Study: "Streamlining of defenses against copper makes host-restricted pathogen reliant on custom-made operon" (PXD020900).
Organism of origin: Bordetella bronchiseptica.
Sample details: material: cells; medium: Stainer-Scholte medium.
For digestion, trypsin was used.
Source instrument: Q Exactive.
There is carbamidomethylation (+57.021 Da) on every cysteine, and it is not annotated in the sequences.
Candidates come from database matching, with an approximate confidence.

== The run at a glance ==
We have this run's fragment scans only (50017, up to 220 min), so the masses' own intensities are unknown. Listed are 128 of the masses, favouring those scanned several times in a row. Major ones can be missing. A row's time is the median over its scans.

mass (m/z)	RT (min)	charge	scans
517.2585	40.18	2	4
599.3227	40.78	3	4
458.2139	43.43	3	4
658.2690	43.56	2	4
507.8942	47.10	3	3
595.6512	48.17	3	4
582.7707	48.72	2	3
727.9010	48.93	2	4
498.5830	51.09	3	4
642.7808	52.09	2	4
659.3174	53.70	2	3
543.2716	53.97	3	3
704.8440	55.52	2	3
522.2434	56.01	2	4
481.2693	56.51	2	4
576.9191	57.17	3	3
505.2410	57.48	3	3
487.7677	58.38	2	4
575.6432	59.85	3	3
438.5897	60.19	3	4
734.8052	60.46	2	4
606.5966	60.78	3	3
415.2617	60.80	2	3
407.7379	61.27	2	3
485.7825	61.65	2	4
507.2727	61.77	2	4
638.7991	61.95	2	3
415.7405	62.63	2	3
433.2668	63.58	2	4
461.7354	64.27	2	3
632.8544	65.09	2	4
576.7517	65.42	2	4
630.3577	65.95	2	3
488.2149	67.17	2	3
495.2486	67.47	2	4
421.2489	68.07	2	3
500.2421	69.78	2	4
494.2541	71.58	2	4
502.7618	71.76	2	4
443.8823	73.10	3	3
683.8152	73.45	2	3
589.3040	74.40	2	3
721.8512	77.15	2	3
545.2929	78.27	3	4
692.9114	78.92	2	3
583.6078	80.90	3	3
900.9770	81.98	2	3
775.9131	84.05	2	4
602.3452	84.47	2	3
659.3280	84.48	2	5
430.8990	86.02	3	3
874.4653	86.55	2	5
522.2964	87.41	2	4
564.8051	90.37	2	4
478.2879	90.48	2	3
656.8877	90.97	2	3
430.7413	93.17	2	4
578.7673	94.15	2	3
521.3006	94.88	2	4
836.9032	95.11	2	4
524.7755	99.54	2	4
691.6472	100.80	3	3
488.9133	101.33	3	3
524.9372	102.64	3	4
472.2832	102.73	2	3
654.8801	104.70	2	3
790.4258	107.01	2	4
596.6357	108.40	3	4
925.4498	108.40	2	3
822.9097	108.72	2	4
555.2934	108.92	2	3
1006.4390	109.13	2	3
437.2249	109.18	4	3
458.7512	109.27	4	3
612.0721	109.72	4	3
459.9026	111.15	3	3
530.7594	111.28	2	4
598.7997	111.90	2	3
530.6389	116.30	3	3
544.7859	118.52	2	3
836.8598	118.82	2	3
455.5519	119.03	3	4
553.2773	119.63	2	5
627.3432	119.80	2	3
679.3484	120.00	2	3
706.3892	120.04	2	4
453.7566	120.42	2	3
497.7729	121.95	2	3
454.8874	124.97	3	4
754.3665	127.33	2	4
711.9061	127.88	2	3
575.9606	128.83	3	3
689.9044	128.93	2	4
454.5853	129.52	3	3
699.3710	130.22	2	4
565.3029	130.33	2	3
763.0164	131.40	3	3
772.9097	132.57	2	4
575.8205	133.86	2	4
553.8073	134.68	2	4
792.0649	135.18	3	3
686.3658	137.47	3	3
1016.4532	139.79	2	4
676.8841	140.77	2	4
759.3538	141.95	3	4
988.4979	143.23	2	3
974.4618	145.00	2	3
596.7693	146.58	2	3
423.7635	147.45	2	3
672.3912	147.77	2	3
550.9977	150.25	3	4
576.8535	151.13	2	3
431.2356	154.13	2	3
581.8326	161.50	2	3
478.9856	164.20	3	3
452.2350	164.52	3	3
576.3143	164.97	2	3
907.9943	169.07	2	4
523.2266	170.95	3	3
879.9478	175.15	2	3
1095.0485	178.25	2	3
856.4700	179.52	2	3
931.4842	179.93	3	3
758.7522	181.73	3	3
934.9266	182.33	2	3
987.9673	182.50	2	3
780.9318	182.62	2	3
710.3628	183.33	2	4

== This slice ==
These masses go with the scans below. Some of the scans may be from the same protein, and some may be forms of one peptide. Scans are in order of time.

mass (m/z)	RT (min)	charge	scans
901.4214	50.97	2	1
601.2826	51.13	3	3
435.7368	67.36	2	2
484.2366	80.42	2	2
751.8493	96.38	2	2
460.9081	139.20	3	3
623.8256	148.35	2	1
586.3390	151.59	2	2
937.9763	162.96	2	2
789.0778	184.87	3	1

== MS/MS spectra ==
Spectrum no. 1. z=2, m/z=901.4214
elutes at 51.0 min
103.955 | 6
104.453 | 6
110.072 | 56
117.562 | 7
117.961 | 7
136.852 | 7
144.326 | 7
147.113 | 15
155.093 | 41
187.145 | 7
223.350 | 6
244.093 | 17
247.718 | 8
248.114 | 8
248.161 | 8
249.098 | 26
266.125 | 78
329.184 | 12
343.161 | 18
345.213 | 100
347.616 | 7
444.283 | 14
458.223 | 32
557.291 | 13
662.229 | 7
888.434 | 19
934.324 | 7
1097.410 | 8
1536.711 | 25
Match: HQPDGEIHPGETVEEK
Assignment confidence: weak, 60%
Source protein: PF05673 family protein (L490_4250, A0ABR4RJ77), if the peptide is right
Annotated peaks:
* 147.113 = y1
* 888.434 = y8
* 1536.711 = y14
* 266.125 = b2
* 248.114 = b2-H2O
* 249.098 = b2-NH3
* 110.072 = imm H

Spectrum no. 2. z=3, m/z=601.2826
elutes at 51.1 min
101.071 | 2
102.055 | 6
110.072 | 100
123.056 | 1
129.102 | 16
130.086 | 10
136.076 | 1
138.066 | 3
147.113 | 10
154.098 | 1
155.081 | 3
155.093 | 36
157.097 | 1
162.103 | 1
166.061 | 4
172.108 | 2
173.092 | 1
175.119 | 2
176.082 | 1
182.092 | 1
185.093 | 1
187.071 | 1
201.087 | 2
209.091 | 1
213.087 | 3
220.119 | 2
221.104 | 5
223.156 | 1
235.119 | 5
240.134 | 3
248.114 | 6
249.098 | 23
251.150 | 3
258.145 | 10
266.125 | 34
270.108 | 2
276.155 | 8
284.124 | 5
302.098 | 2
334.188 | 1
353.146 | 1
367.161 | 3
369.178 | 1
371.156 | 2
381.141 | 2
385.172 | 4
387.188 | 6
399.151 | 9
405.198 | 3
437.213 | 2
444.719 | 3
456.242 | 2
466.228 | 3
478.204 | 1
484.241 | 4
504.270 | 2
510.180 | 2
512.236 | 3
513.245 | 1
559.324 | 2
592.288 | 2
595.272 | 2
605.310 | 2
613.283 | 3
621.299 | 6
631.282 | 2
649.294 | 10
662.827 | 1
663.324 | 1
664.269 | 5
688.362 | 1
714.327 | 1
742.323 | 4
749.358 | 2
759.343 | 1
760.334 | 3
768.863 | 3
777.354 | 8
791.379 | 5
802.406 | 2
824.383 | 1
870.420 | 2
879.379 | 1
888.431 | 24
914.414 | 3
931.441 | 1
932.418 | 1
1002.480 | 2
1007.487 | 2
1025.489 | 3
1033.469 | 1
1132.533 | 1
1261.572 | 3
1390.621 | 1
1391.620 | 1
Match: HQPDGEIHPGETVEEK
Assignment confidence: very strong, 99%
Source protein: PF05673 family protein (L490_4250, A0ABR4RJ77)
Annotated peaks:
* 147.113 = y1
* 276.155 = y2
* 405.198 = y3
* 504.270 = y4
* 605.310 = y5
* 791.379 = y7
* 888.431 = y8
* 444.719 = y8²⁺
* 1025.489 = y9
* 513.245 = y9²⁺
* 662.827 = y12²⁺
* 768.863 = y14²⁺
* 266.125 = b2
* 182.092 = b3²⁺
* 478.204 = b4
* 664.269 = b6
* 777.354 = b7
* 914.414 = b8
* 129.102 = y1-H2O
* 130.086 = y1-NH3
* 258.145 = y2-H2O
* 387.188 = y3-H2O
* 870.420 = y8-H2O
* 1007.487 = y9-H2O
* 824.383 = y15-NH3²⁺
* 248.114 = b2-H2O
* 249.098 = b2-NH3
* 759.343 = b7-H2O
* 749.358 = a7
* 155.081 = int(PG)
* 185.093 = int(PD-CO)
* 187.071 = int(GE)
* 213.087 = int(PD)
* 223.156 = int(IH-CO)
* 235.119 = int(HP)
* 251.150 = int(IH)
* 270.108 = int(PDG)
* 284.124 = int(PGE)
* 302.098 = int(DGE)
* 385.172 = int(PGET)
* 399.151 = int(PDGE)
* 437.213 = int(GEIH)
* 484.241 = int(PGETV)
* 512.236 = int(PDGEI)
* 613.283 = int(PGETVE)
* 649.294 = int(PDGEIH)
* 101.071 = imm Q
* 102.055 = imm E
* 110.072 = imm H
* 663.324 = y12²⁺ iso1

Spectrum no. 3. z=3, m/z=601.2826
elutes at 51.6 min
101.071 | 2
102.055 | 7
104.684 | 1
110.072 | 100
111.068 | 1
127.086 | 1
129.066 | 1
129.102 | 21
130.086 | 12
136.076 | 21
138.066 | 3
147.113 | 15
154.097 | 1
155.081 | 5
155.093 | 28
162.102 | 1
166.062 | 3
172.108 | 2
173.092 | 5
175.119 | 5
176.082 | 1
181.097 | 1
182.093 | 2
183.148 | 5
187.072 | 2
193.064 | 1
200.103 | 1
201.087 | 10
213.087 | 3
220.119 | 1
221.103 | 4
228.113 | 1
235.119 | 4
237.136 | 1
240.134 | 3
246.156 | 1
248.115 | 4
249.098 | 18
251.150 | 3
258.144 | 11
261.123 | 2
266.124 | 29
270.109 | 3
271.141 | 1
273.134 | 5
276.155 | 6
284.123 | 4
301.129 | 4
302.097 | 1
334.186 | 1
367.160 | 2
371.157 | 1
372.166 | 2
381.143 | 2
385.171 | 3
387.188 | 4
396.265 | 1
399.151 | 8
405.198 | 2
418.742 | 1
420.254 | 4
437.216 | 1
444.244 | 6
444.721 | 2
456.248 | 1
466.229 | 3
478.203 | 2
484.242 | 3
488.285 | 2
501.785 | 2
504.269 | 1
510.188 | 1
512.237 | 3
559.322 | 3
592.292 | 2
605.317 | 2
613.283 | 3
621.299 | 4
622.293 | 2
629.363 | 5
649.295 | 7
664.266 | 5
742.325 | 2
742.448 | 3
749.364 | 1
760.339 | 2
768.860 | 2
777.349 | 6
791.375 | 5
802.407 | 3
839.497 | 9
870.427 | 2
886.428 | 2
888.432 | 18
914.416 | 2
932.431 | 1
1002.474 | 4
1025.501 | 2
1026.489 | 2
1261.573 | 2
The same precursor as scan 2. The peaks in common include scan 2's y3, y4, y5, y7, y8, y8²⁺, y9 and y14²⁺.
Match: HQPDGEIHPGETVEEK
Assignment confidence: very strong, 99%
Source protein: PF05673 family protein (L490_4250, A0ABR4RJ77)
Annotated peaks:
* 147.113 = y1
* 276.155 = y2
* 405.198 = y3
* 504.269 = y4
* 605.317 = y5
* 791.375 = y7
* 888.432 = y8
* 444.721 = y8²⁺
* 1025.501 = y9
* 768.860 = y14²⁺
* 266.124 = b2
* 182.093 = b3²⁺
* 478.203 = b4
* 664.266 = b6
* 777.349 = b7
* 914.416 = b8
* 129.102 = y1-H2O
* 130.086 = y1-NH3
* 258.144 = y2-H2O
* 387.188 = y3-H2O
* 870.427 = y8-H2O
* 248.115 = b2-H2O
* 249.098 = b2-NH3
* 760.339 = b7-NH3
* 127.086 = int(PG-CO)
* 155.081 = int(PG)
* 187.072 = int(GE)
* 213.087 = int(PD)
* 235.119 = int(HP)
* 251.150 = int(IH)
* 270.109 = int(PDG)
* 284.123 = int(PGE)
* 302.097 = int(DGE)
* 385.171 = int(PGET)
* 399.151 = int(PDGE)
* 437.216 = int(GEIH)
* 484.242 = int(PGETV)
* 512.237 = int(PDGEI)
* 613.283 = int(PGETVE)
* 649.295 = int(PDGEIH)
* 101.071 = imm Q
* 102.055 = imm E
* 110.072 = imm H

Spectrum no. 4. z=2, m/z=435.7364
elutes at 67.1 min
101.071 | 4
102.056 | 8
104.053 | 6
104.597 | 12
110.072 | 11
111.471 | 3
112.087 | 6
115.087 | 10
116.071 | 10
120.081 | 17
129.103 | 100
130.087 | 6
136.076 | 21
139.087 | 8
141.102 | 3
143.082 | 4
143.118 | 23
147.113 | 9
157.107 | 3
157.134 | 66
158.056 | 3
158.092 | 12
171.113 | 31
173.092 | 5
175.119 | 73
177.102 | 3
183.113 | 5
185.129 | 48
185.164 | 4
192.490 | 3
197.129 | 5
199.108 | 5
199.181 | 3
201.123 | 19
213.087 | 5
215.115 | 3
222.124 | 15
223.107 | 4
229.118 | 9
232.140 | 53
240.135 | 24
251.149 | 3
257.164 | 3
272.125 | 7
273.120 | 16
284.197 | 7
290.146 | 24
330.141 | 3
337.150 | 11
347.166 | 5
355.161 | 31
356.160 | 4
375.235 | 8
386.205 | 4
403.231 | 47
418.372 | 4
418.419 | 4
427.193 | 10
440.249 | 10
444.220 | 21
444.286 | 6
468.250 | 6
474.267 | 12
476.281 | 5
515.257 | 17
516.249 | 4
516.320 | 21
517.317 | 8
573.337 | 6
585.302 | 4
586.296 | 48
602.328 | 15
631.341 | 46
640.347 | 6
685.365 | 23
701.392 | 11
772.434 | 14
Match: [Gln->pyro-Glu]-QKDIIDR
Assignment confidence: very strong, 99%
Source protein: PF05673 family protein (L490_4250, A0ABR4RJ77)
Annotated peaks:
* 175.119 = y1
* 290.146 = y2
* 403.231 = y3
* 516.320 = y4
* 631.341 = y5
* 240.135 = b2
* 355.161 = b3
* 468.250 = b4
* 157.107 = y1-H2O
* 158.092 = y1-NH3
* 273.120 = y2-NH3
* 386.205 = y3-NH3
* 222.124 = b2-H2O
* 223.107 = b2-NH3
* 337.150 = b3-H2O
* 440.249 = a4
* 101.071 = imm Q
* 112.087 = imm R-NH3
Looks chimeric with: ALVAAPDGR (2+, m/z 435.25): b2 185.129, y2 232.140, b3 284.197, y3 347.166, y4 444.220, y5 515.257, y6 586.296, y7 685.365

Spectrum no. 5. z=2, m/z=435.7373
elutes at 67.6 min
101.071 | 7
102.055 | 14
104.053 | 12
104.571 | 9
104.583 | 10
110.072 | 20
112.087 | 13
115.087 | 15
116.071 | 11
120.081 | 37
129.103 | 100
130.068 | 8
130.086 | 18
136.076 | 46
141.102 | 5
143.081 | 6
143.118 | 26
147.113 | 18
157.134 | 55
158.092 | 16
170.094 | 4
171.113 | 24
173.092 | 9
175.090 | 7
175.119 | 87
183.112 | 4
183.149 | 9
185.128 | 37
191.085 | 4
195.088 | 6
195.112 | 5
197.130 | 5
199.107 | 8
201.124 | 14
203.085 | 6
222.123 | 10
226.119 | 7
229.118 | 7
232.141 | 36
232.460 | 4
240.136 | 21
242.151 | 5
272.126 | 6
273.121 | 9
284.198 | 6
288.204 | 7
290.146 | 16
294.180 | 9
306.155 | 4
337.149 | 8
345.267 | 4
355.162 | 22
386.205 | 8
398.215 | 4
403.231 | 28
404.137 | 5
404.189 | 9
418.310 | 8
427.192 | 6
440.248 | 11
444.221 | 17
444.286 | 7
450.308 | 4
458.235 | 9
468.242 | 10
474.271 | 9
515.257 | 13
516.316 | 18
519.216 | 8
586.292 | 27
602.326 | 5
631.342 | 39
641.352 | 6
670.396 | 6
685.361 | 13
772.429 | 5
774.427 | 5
The same precursor as scan 4. Shared peaks include scan 4's b2, b3, b4, y1, y2, y3, y4 and y5.
Match: [Gln->pyro-Glu]-QKDIIDR
Assignment confidence: very strong, 99%
Source protein: PF05673 family protein (L490_4250, A0ABR4RJ77)
Annotated peaks:
* 175.119 = y1
* 290.146 = y2
* 403.231 = y3
* 516.316 = y4
* 631.342 = y5
* 240.136 = b2
* 355.162 = b3
* 468.242 = b4
* 158.092 = y1-NH3
* 273.121 = y2-NH3
* 386.205 = y3-NH3
* 222.123 = b2-H2O
* 337.149 = b3-H2O
* 440.248 = a4
* 101.071 = imm Q
* 112.087 = imm R-NH3

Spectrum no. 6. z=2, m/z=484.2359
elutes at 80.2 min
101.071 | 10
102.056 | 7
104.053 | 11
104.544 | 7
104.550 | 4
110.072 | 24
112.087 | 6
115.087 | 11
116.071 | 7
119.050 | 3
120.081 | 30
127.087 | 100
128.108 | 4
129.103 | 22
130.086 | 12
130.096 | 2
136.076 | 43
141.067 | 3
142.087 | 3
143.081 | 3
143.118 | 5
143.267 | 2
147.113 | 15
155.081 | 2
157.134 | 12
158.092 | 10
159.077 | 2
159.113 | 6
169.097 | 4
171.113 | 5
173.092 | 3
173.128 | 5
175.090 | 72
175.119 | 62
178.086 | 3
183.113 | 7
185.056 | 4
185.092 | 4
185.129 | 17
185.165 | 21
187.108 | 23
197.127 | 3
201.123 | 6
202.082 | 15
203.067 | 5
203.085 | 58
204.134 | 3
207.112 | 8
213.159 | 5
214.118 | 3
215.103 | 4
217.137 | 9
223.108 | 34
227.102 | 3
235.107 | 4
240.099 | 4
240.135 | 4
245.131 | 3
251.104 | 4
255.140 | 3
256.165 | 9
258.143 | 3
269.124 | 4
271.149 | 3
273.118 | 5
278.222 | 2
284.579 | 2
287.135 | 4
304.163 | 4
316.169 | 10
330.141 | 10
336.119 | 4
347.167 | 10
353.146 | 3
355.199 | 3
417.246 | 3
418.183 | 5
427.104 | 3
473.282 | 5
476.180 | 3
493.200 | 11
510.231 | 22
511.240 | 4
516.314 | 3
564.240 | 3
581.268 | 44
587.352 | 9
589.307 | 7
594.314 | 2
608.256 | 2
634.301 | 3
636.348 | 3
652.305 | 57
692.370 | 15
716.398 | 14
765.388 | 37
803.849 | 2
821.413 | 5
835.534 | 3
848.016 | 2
Match: AMLAAYGDR
Assignment confidence: very strong, 99%
Source protein: PF05673 family protein (L490_4250, A0ABR4RJ77)
Annotated peaks:
* 175.119 = y1
* 347.167 = y3
* 510.231 = y4
* 581.268 = y5
* 652.305 = y6
* 765.388 = y7
* 203.085 = b2
* 316.169 = b3
* 158.092 = y1-NH3
* 273.118 = y2-NH3
* 330.141 = y3-NH3
* 493.200 = y4-NH3
* 564.240 = y5-NH3
* 634.301 = y6-H2O
* 175.090 = a2
* 115.087 = int(AA-CO)
* 143.081 = int(AA)
* 157.134 = int(LA-CO)
* 185.129 = int(LA)
* 207.112 = int(AY-CO)
* 217.137 = int(ML-CO)
* 235.107 = int(AY)
* 245.131 = int(ML)
* 256.165 = int(LAA)
* 336.119 = int(YGD)
* 104.053 = imm M
* 112.087 = imm R-NH3
* 136.076 = imm Y

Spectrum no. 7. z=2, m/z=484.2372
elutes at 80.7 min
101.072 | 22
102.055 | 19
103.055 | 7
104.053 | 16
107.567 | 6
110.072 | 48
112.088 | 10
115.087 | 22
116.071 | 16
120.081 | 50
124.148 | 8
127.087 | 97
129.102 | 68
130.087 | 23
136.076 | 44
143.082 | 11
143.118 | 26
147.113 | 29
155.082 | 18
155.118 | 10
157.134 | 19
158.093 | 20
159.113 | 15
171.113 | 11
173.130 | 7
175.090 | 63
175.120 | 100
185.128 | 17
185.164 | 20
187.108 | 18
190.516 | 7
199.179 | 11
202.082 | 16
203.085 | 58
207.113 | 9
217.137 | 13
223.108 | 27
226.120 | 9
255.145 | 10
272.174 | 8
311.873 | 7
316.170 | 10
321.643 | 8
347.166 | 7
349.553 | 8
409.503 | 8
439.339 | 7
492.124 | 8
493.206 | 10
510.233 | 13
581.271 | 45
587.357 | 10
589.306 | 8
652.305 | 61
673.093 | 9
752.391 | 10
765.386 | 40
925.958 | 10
The same precursor as scan 6. Shared peaks include scan 6's b2, b3, y1, y3, y4, y5, y6 and y7.
Match: AMLAAYGDR
Assignment confidence: very strong, 99%
Source protein: PF05673 family protein (L490_4250, A0ABR4RJ77)
Annotated peaks:
* 175.120 = y1
* 347.166 = y3
* 510.233 = y4
* 581.271 = y5
* 652.305 = y6
* 765.386 = y7
* 203.085 = b2
* 316.170 = b3
* 158.093 = y1-NH3
* 493.206 = y4-NH3
* 175.090 = a2
* 104.053 = imm M
* 112.088 = imm R-NH3
* 136.076 = imm Y

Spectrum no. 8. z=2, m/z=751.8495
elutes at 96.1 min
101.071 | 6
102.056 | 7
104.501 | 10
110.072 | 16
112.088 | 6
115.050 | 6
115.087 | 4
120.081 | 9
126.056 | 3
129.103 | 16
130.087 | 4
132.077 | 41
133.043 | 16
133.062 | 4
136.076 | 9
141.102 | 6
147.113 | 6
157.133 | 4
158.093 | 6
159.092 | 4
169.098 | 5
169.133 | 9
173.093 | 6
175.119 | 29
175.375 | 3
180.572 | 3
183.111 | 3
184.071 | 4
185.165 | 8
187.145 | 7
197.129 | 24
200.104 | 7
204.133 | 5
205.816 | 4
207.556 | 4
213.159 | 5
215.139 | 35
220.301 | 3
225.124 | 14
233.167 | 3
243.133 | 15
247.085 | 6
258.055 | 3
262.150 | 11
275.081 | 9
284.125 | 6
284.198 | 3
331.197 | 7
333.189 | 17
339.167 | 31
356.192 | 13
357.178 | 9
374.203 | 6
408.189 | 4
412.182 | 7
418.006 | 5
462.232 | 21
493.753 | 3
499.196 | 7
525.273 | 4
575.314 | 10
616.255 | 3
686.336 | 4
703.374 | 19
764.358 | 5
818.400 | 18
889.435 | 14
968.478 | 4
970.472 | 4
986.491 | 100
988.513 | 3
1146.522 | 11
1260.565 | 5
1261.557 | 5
Match: ELNCPADQIEASR
Assignment confidence: very strong, 99%
Source protein: PF05673 family protein (L490_4250, A0ABR4RJ77)
Annotated peaks:
* 175.119 = y1
* 262.150 = y2
* 333.189 = y3
* 462.232 = y4
* 575.314 = y5
* 703.374 = y6
* 818.400 = y7
* 889.435 = y8
* 986.491 = y9
* 493.753 = y9²⁺
* 1146.522 = y10
* 1260.565 = y11
* 243.133 = b2
* 357.178 = b3
* 158.093 = y1-NH3
* 968.478 = y9-H2O
* 225.124 = b2-H2O
* 339.167 = b3-H2O
* 499.196 = b4-H2O
* 102.056 = a1
* 215.139 = a2
* 141.102 = int(PA-CO)
* 169.098 = int(PA)
* 247.085 = int(NC-CO)
* 275.081 = int(NC)
* 284.125 = int(PAD)
* 412.182 = int(PADQ)
* 101.071 = imm Q
* 112.088 = imm R-NH3
* 133.043 = imm C(cam)

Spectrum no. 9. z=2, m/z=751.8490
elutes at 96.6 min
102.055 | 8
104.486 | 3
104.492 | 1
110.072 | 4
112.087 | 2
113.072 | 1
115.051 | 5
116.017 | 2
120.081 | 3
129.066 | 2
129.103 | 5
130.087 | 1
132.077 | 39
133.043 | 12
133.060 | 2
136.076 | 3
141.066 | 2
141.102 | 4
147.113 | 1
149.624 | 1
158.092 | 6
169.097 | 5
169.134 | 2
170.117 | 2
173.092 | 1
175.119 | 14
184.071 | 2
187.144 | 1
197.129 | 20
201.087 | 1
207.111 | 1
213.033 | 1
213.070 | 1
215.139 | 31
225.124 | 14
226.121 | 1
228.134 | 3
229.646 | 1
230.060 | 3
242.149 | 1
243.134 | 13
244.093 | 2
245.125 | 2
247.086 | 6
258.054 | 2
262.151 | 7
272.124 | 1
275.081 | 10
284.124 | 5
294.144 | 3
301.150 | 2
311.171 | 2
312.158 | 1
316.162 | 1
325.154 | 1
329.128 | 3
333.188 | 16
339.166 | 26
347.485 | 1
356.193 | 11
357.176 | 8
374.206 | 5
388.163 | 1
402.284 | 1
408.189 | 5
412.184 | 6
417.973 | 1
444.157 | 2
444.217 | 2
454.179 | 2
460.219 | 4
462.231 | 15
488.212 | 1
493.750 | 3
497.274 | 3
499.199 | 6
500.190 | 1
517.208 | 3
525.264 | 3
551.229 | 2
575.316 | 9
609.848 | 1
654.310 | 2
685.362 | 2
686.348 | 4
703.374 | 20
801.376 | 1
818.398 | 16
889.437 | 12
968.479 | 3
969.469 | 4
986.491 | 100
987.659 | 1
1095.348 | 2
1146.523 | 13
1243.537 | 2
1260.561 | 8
Same precursor as scan 8. The peaks in common include scan 8's y5, y6, y7, y8, y9, y9²⁺, y10 and y11.
Match: ELNCPADQIEASR
Assignment confidence: very strong, 99%
Source protein: PF05673 family protein (L490_4250, A0ABR4RJ77)
Annotated peaks:
* 175.119 = y1
* 262.151 = y2
* 333.188 = y3
* 462.231 = y4
* 575.316 = y5
* 703.374 = y6
* 818.398 = y7
* 889.437 = y8
* 986.491 = y9
* 493.750 = y9²⁺
* 1146.523 = y10
* 1260.561 = y11
* 243.134 = b2
* 357.176 = b3
* 517.208 = b4
* 158.092 = y1-NH3
* 245.125 = y2-NH3
* 316.162 = y3-NH3
* 444.217 = y4-H2O
* 685.362 = y6-H2O
* 686.348 = y6-NH3
* 801.376 = y7-NH3
* 968.479 = y9-H2O
* 969.469 = y9-NH3
* 1243.537 = y11-NH3
* 225.124 = b2-H2O
* 339.166 = b3-H2O
* 499.199 = b4-H2O
* 102.055 = a1
* 215.139 = a2
* 141.102 = int(PA-CO)
* 169.097 = int(PA)
* 173.092 = int(EA-CO)
* 201.087 = int(EA)
* 228.134 = int(LN)
* 242.149 = int(QI)
* 244.093 = int(DQ)
* 247.086 = int(NC-CO)
* 275.081 = int(NC)
* 284.124 = int(PAD)
* 329.128 = int(CPA)
* 388.163 = int(LNC)
* 412.184 = int(PADQ)
* 444.157 = int(CPAD)
* 525.264 = int(PADQI)
* 654.310 = int(PADQIE)
* 112.087 = imm R-NH3
* 133.043 = imm C(cam)

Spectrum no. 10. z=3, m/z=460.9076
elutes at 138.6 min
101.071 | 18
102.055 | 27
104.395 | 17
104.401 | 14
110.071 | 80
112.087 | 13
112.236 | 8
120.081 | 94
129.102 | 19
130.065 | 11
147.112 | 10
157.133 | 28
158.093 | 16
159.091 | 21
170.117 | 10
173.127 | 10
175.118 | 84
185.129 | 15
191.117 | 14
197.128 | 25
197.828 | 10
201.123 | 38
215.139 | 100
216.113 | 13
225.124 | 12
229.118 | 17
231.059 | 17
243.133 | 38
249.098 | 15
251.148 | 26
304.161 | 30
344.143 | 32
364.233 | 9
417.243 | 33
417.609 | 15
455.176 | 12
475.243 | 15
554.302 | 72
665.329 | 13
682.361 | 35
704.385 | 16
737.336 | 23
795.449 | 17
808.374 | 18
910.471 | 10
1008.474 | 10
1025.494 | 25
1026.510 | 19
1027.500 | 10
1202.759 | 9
Match: IELDDLQHIER
Assignment confidence: very strong, 99%
Source protein: PF05673 family protein (L490_4250, A0ABR4RJ77)
Annotated peaks:
* 175.118 = y1
* 304.161 = y2
* 417.243 = y3
* 554.302 = y4
* 682.361 = y5
* 795.449 = y6
* 910.471 = y7
* 1025.494 = y8
* 243.133 = b2
* 158.093 = y1-NH3
* 665.329 = y5-NH3
* 1008.474 = y8-NH3
* 225.124 = b2-H2O
* 215.139 = a2
* 201.123 = int(LD-CO)
* 229.118 = int(LD)
* 231.059 = int(DD)
* 251.148 = int(HI)
* 344.143 = int(LDD)
* 101.071 = imm Q
* 102.055 = imm E
* 110.071 = imm H
* 112.087 = imm R-NH3

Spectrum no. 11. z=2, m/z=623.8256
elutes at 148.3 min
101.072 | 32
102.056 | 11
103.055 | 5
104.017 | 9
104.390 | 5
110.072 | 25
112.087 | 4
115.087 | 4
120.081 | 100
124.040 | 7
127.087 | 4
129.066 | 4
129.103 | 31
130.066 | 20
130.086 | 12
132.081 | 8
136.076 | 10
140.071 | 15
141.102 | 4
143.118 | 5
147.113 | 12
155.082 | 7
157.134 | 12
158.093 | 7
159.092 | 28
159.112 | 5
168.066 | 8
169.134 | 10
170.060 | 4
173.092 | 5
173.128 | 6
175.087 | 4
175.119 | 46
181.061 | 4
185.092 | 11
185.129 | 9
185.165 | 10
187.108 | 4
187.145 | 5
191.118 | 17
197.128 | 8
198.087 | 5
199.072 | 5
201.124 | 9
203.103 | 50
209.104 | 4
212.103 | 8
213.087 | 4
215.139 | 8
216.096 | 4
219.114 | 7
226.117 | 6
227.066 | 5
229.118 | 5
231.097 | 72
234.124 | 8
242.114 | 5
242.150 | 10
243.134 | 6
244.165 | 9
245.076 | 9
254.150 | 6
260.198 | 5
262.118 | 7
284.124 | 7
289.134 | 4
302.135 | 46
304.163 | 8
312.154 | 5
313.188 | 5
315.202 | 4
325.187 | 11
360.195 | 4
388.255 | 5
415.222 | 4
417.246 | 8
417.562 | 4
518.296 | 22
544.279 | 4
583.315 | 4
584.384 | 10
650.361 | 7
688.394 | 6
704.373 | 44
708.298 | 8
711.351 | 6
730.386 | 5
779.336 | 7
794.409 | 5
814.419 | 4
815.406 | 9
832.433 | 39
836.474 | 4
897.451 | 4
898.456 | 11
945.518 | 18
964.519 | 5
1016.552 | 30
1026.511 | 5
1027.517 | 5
Match: TEALQWTLER
Assignment confidence: very strong, 99%
Source protein: PF05673 family protein (L490_4250, A0ABR4RJ77)
Annotated peaks:
* 175.119 = y1
* 304.163 = y2
* 417.246 = y3
* 518.296 = y4
* 704.373 = y5
* 832.433 = y6
* 945.518 = y7
* 1016.552 = y8
* 231.097 = b2
* 302.135 = b3
* 415.222 = b4
* 158.093 = y1-NH3
* 814.419 = y6-H2O
* 815.406 = y6-NH3
* 213.087 = b2-H2O
* 284.124 = b3-H2O
* 711.351 = b6-H2O
* 203.103 = a2
* 313.188 = int(ALQ)
* 101.072 = imm Q
* 102.056 = imm E
* 112.087 = imm R-NH3
* 159.092 = imm W

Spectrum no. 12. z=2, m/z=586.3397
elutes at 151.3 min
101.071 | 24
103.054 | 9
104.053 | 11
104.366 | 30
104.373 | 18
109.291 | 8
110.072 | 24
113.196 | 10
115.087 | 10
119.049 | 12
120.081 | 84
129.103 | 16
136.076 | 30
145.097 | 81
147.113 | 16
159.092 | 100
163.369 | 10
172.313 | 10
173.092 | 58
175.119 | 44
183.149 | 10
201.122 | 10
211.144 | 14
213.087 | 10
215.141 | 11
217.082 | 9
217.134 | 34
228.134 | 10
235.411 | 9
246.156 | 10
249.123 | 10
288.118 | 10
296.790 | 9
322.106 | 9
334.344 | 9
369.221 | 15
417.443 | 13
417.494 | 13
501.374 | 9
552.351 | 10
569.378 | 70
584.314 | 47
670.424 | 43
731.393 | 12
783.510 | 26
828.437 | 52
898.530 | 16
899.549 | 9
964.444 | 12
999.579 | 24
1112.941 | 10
Match: TATDLTPLLAR
Assignment confidence: very strong, 99%
Source protein: PF05673 family protein (L490_4250, A0ABR4RJ77)
Annotated peaks:
* 175.119 = y1
* 246.156 = y2
* 569.378 = y5
* 670.424 = y6
* 783.510 = y7
* 898.530 = y8
* 999.579 = y9
* 173.092 = b2
* 552.351 = y5-NH3
* 145.097 = a2
* 288.118 = int(ATD)

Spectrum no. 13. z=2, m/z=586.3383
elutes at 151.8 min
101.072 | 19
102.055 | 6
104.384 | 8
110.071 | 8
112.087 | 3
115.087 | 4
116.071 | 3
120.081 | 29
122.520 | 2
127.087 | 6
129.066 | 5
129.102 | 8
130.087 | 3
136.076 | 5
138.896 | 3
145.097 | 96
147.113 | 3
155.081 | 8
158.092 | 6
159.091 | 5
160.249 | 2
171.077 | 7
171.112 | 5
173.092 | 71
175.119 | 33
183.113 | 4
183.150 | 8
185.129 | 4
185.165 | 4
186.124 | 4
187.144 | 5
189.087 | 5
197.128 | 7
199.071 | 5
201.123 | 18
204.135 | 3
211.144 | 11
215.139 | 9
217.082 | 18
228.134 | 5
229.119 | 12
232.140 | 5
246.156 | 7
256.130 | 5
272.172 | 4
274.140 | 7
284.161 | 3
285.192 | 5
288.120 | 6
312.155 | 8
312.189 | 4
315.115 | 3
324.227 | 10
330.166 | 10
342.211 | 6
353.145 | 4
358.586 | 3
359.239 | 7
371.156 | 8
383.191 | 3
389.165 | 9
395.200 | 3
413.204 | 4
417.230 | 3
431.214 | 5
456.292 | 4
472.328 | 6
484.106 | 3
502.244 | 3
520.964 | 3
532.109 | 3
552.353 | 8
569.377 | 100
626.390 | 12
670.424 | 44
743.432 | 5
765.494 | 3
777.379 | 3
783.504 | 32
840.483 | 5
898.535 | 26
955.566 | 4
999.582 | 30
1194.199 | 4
Same precursor as scan 12. The peaks in common include that scan's b2, y1, y2, y5, y6, y7, y8 and y9.
Match: TATDLTPLLAR
Assignment confidence: very strong, 99%
Source protein: PF05673 family protein (L490_4250, A0ABR4RJ77)
Annotated peaks:
* 175.119 = y1
* 246.156 = y2
* 359.239 = y3
* 472.328 = y4
* 569.377 = y5
* 285.192 = y5²⁺
* 670.424 = y6
* 783.504 = y7
* 898.535 = y8
* 999.582 = y9
* 173.092 = b2
* 274.140 = b3
* 389.165 = b4
* 158.092 = y1-NH3
* 342.211 = y3-NH3
* 552.353 = y5-NH3
* 765.494 = y7-H2O
* 155.081 = b2-H2O
* 256.130 = b3-H2O
* 371.156 = b4-H2O
* 145.097 = a2
* 183.150 = int(PL-CO)
* 185.129 = int(LA)
* 187.144 = int(LT-CO)
* 189.087 = int(TD-CO)
* 197.128 = int(LT-H2O)
* 199.071 = int(TD-H2O)
* 201.123 = int(DL-CO)
* 211.144 = int(PL)
* 215.139 = int(LT)
* 217.082 = int(TD)
* 229.119 = int(DL)
* 288.120 = int(ATD)
* 312.155 = int(TDL-H2O)
* 312.189 = int(LTP)
* 324.227 = int(PLL)
* 330.166 = int(TDL)
* 431.214 = int(TDLT)
* 112.087 = imm R-NH3

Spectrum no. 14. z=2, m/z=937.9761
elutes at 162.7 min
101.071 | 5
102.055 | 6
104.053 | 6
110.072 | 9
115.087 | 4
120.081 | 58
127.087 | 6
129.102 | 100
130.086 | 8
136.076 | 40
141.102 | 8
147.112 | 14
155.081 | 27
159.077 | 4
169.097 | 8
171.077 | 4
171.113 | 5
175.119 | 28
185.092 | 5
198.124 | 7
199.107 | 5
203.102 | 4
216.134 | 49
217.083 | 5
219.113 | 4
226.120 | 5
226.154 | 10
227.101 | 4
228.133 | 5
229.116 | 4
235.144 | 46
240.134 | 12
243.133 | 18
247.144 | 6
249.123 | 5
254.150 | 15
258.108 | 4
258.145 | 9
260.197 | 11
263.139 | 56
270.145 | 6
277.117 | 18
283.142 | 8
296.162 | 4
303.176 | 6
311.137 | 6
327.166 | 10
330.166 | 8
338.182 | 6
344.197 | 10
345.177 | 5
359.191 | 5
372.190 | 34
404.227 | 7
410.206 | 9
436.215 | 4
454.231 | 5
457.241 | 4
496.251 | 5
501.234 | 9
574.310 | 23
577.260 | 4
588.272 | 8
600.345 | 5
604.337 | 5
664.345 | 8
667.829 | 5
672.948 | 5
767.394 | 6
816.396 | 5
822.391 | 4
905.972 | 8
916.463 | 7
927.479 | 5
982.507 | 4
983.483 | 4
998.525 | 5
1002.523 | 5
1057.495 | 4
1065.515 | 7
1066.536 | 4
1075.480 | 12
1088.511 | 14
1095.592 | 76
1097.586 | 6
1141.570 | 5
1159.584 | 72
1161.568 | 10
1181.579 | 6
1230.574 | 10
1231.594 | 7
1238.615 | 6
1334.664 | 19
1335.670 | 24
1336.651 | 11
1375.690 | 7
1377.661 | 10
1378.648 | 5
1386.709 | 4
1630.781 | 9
Match: [Gln->pyro-Glu]-QFLESKPANNVLM[Oxidation]TGAR
Assignment confidence: very strong, 99%
Source protein: PF05673 family protein (L490_4250, A0ABR4RJ77)
Annotated peaks:
* 175.119 = y1
* 303.176 = y3
* 404.227 = y4
* 664.345 = y6
* 496.251 = y9²⁺
* 1159.584 = y11
* 372.190 = b3
* 501.234 = b4
* 588.272 = b5
* 600.345 = y6-CH4SO
* 1095.592 = y11-CH4SO
* 1141.570 = y11-H2O
* 344.197 = a3
* 905.972 = precursor-CH4SO²⁺
* 283.142 = int(PAN)
* 327.166 = int(ESK-H2O)
* 330.166 = int(LES)
* 345.177 = int(ESK)
* 101.071 = imm Q
* 102.055 = imm E
* 104.053 = imm M
* 120.081 = imm F

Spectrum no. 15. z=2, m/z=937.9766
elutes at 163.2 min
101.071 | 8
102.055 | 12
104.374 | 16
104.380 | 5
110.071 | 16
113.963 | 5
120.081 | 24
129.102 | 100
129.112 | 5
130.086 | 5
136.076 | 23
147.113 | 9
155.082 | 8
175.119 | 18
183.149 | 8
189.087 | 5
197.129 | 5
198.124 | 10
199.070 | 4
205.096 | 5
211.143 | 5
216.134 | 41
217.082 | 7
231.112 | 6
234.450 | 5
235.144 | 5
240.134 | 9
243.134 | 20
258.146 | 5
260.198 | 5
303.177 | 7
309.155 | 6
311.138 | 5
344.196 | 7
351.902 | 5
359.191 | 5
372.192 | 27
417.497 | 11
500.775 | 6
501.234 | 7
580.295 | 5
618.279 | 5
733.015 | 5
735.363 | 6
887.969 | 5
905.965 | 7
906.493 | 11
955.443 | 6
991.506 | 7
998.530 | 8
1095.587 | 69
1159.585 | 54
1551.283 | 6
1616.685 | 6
The same precursor as scan 14. Recurring here: scan 14's b3, b4, y1, y3 and y11.
Match: [Gln->pyro-Glu]-QFLESKPANNVLM[Oxidation]TGAR
Assignment confidence: strong, 90%
Source protein: PF05673 family protein (L490_4250, A0ABR4RJ77)
Annotated peaks:
* 175.119 = y1
* 303.177 = y3
* 991.506 = y9
* 1159.585 = y11
* 580.295 = y11²⁺
* 372.192 = b3
* 501.234 = b4
* 1095.587 = y11-CH4SO
* 231.112 = a2
* 344.196 = a3
* 101.071 = imm Q
* 102.055 = imm E
* 120.081 = imm F
* 129.112 = imm R

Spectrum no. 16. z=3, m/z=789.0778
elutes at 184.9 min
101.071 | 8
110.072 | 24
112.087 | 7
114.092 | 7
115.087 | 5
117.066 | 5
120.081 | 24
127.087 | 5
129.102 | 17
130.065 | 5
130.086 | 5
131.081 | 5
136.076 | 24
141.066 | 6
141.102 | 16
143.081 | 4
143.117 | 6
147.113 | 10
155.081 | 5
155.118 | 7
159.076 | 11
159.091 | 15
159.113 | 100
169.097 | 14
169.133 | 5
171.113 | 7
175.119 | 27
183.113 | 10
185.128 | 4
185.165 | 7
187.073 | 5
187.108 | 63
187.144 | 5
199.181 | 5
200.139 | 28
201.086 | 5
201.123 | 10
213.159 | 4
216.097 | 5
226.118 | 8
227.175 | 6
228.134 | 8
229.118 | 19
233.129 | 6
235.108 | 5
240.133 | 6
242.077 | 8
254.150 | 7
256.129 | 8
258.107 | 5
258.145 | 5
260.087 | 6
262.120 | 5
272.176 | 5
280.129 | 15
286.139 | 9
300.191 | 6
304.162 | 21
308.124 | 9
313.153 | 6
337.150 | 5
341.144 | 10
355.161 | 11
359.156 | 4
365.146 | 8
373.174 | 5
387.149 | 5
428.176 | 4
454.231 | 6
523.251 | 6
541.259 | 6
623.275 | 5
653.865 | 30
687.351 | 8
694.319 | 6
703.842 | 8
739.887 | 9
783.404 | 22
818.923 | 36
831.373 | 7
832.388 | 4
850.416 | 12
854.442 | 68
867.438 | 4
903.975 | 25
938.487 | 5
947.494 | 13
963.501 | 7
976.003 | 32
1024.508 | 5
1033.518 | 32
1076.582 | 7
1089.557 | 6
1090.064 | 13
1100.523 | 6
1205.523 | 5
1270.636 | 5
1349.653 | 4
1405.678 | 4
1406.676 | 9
Match: SVLDGSVAASGDNVLIYATSNRR
Assignment confidence: very strong, 99%
Source protein: PF05673 family protein (L490_4250, A0ABR4RJ77)
Annotated peaks:
* 175.119 = y1
* 867.438 = y7
* 653.865 = y11²⁺
* 739.887 = y13²⁺
* 783.404 = y14²⁺
* 818.923 = y15²⁺
* 854.442 = y16²⁺
* 903.975 = y17²⁺
* 947.494 = y18²⁺
* 976.003 = y19²⁺
* 1033.518 = y20²⁺
* 1090.064 = y21²⁺
* 187.108 = b2
* 300.191 = b3
* 687.351 = y6-NH3
* 850.416 = y7-NH3
* 963.501 = y8-NH3
* 1076.582 = y9-NH3
* 938.487 = y18-H2O²⁺
* 1024.508 = y20-H2O²⁺
* 169.097 = b2-H2O
* 454.231 = b5-H2O
* 541.259 = b6-H2O
* 159.113 = a2
* 115.087 = int(AA-CO)
* 131.081 = int(AS-CO)
* 141.066 = int(AS-H2O)
* 143.081 = int(AA)
* 143.117 = int(VA-CO)
* 159.076 = int(AS)
* 171.113 = int(VA)
* 185.165 = int(VL-CO)
* 199.181 = int(LI-CO)
* 201.123 = int(LD-CO)
* 213.159 = int(VL)
* 216.097 = int(ASG)
* 227.175 = int(LI)
* 229.118 = int(LD)
* 235.108 = int(YA)
* 240.133 = int(SVA-H2O)
* 242.077 = int(DGS-H2O)
* 258.145 = int(SVA)
* 260.087 = int(DGS)
* 286.139 = int(LDG)
* 359.156 = int(DGSV)
* 373.174 = int(LDGS)
* 112.087 = imm R-NH3
* 136.076 = imm Y

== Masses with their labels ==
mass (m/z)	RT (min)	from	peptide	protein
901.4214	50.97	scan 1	HQPDGEIHPGETVEEK (uncertain)	PF05673 family protein (A0ABR4RJ77), if the peptide is right
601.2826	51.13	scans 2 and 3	HQPDGEIHPGETVEEK	PF05673 family protein (A0ABR4RJ77)
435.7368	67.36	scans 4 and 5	[Gln->pyro-Glu]-QKDIIDR	PF05673 family protein (A0ABR4RJ77)
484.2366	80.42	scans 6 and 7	AMLAAYGDR	PF05673 family protein (A0ABR4RJ77)
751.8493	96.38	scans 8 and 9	ELNCPADQIEASR	PF05673 family protein (A0ABR4RJ77)
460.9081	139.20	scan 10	IELDDLQHIER	PF05673 family protein (A0ABR4RJ77)
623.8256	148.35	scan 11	TEALQWTLER	PF05673 family protein (A0ABR4RJ77)
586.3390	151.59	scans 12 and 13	TATDLTPLLAR	PF05673 family protein (A0ABR4RJ77)
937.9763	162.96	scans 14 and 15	[Gln->pyro-Glu]-QFLESKPANNVLM[Oxidation]TGAR	PF05673 family protein (A0ABR4RJ77)
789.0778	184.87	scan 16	SVLDGSVAASGDNVLIYATSNRR	PF05673 family protein (A0ABR4RJ77)

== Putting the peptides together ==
- Scans 2, 3, 4, 5, 6, 7, 8, 9, 10, 11, 12, 13, 14, 15 and 16: 9 peptides of PF05673 family protein (L490_4250, A0ABR4RJ77). These scans cover residues 2-12, 58-75, 79-95, 105-113, 163-185, 200-215 and 246-268 of its 288 residues. Scan 1 may belong here too.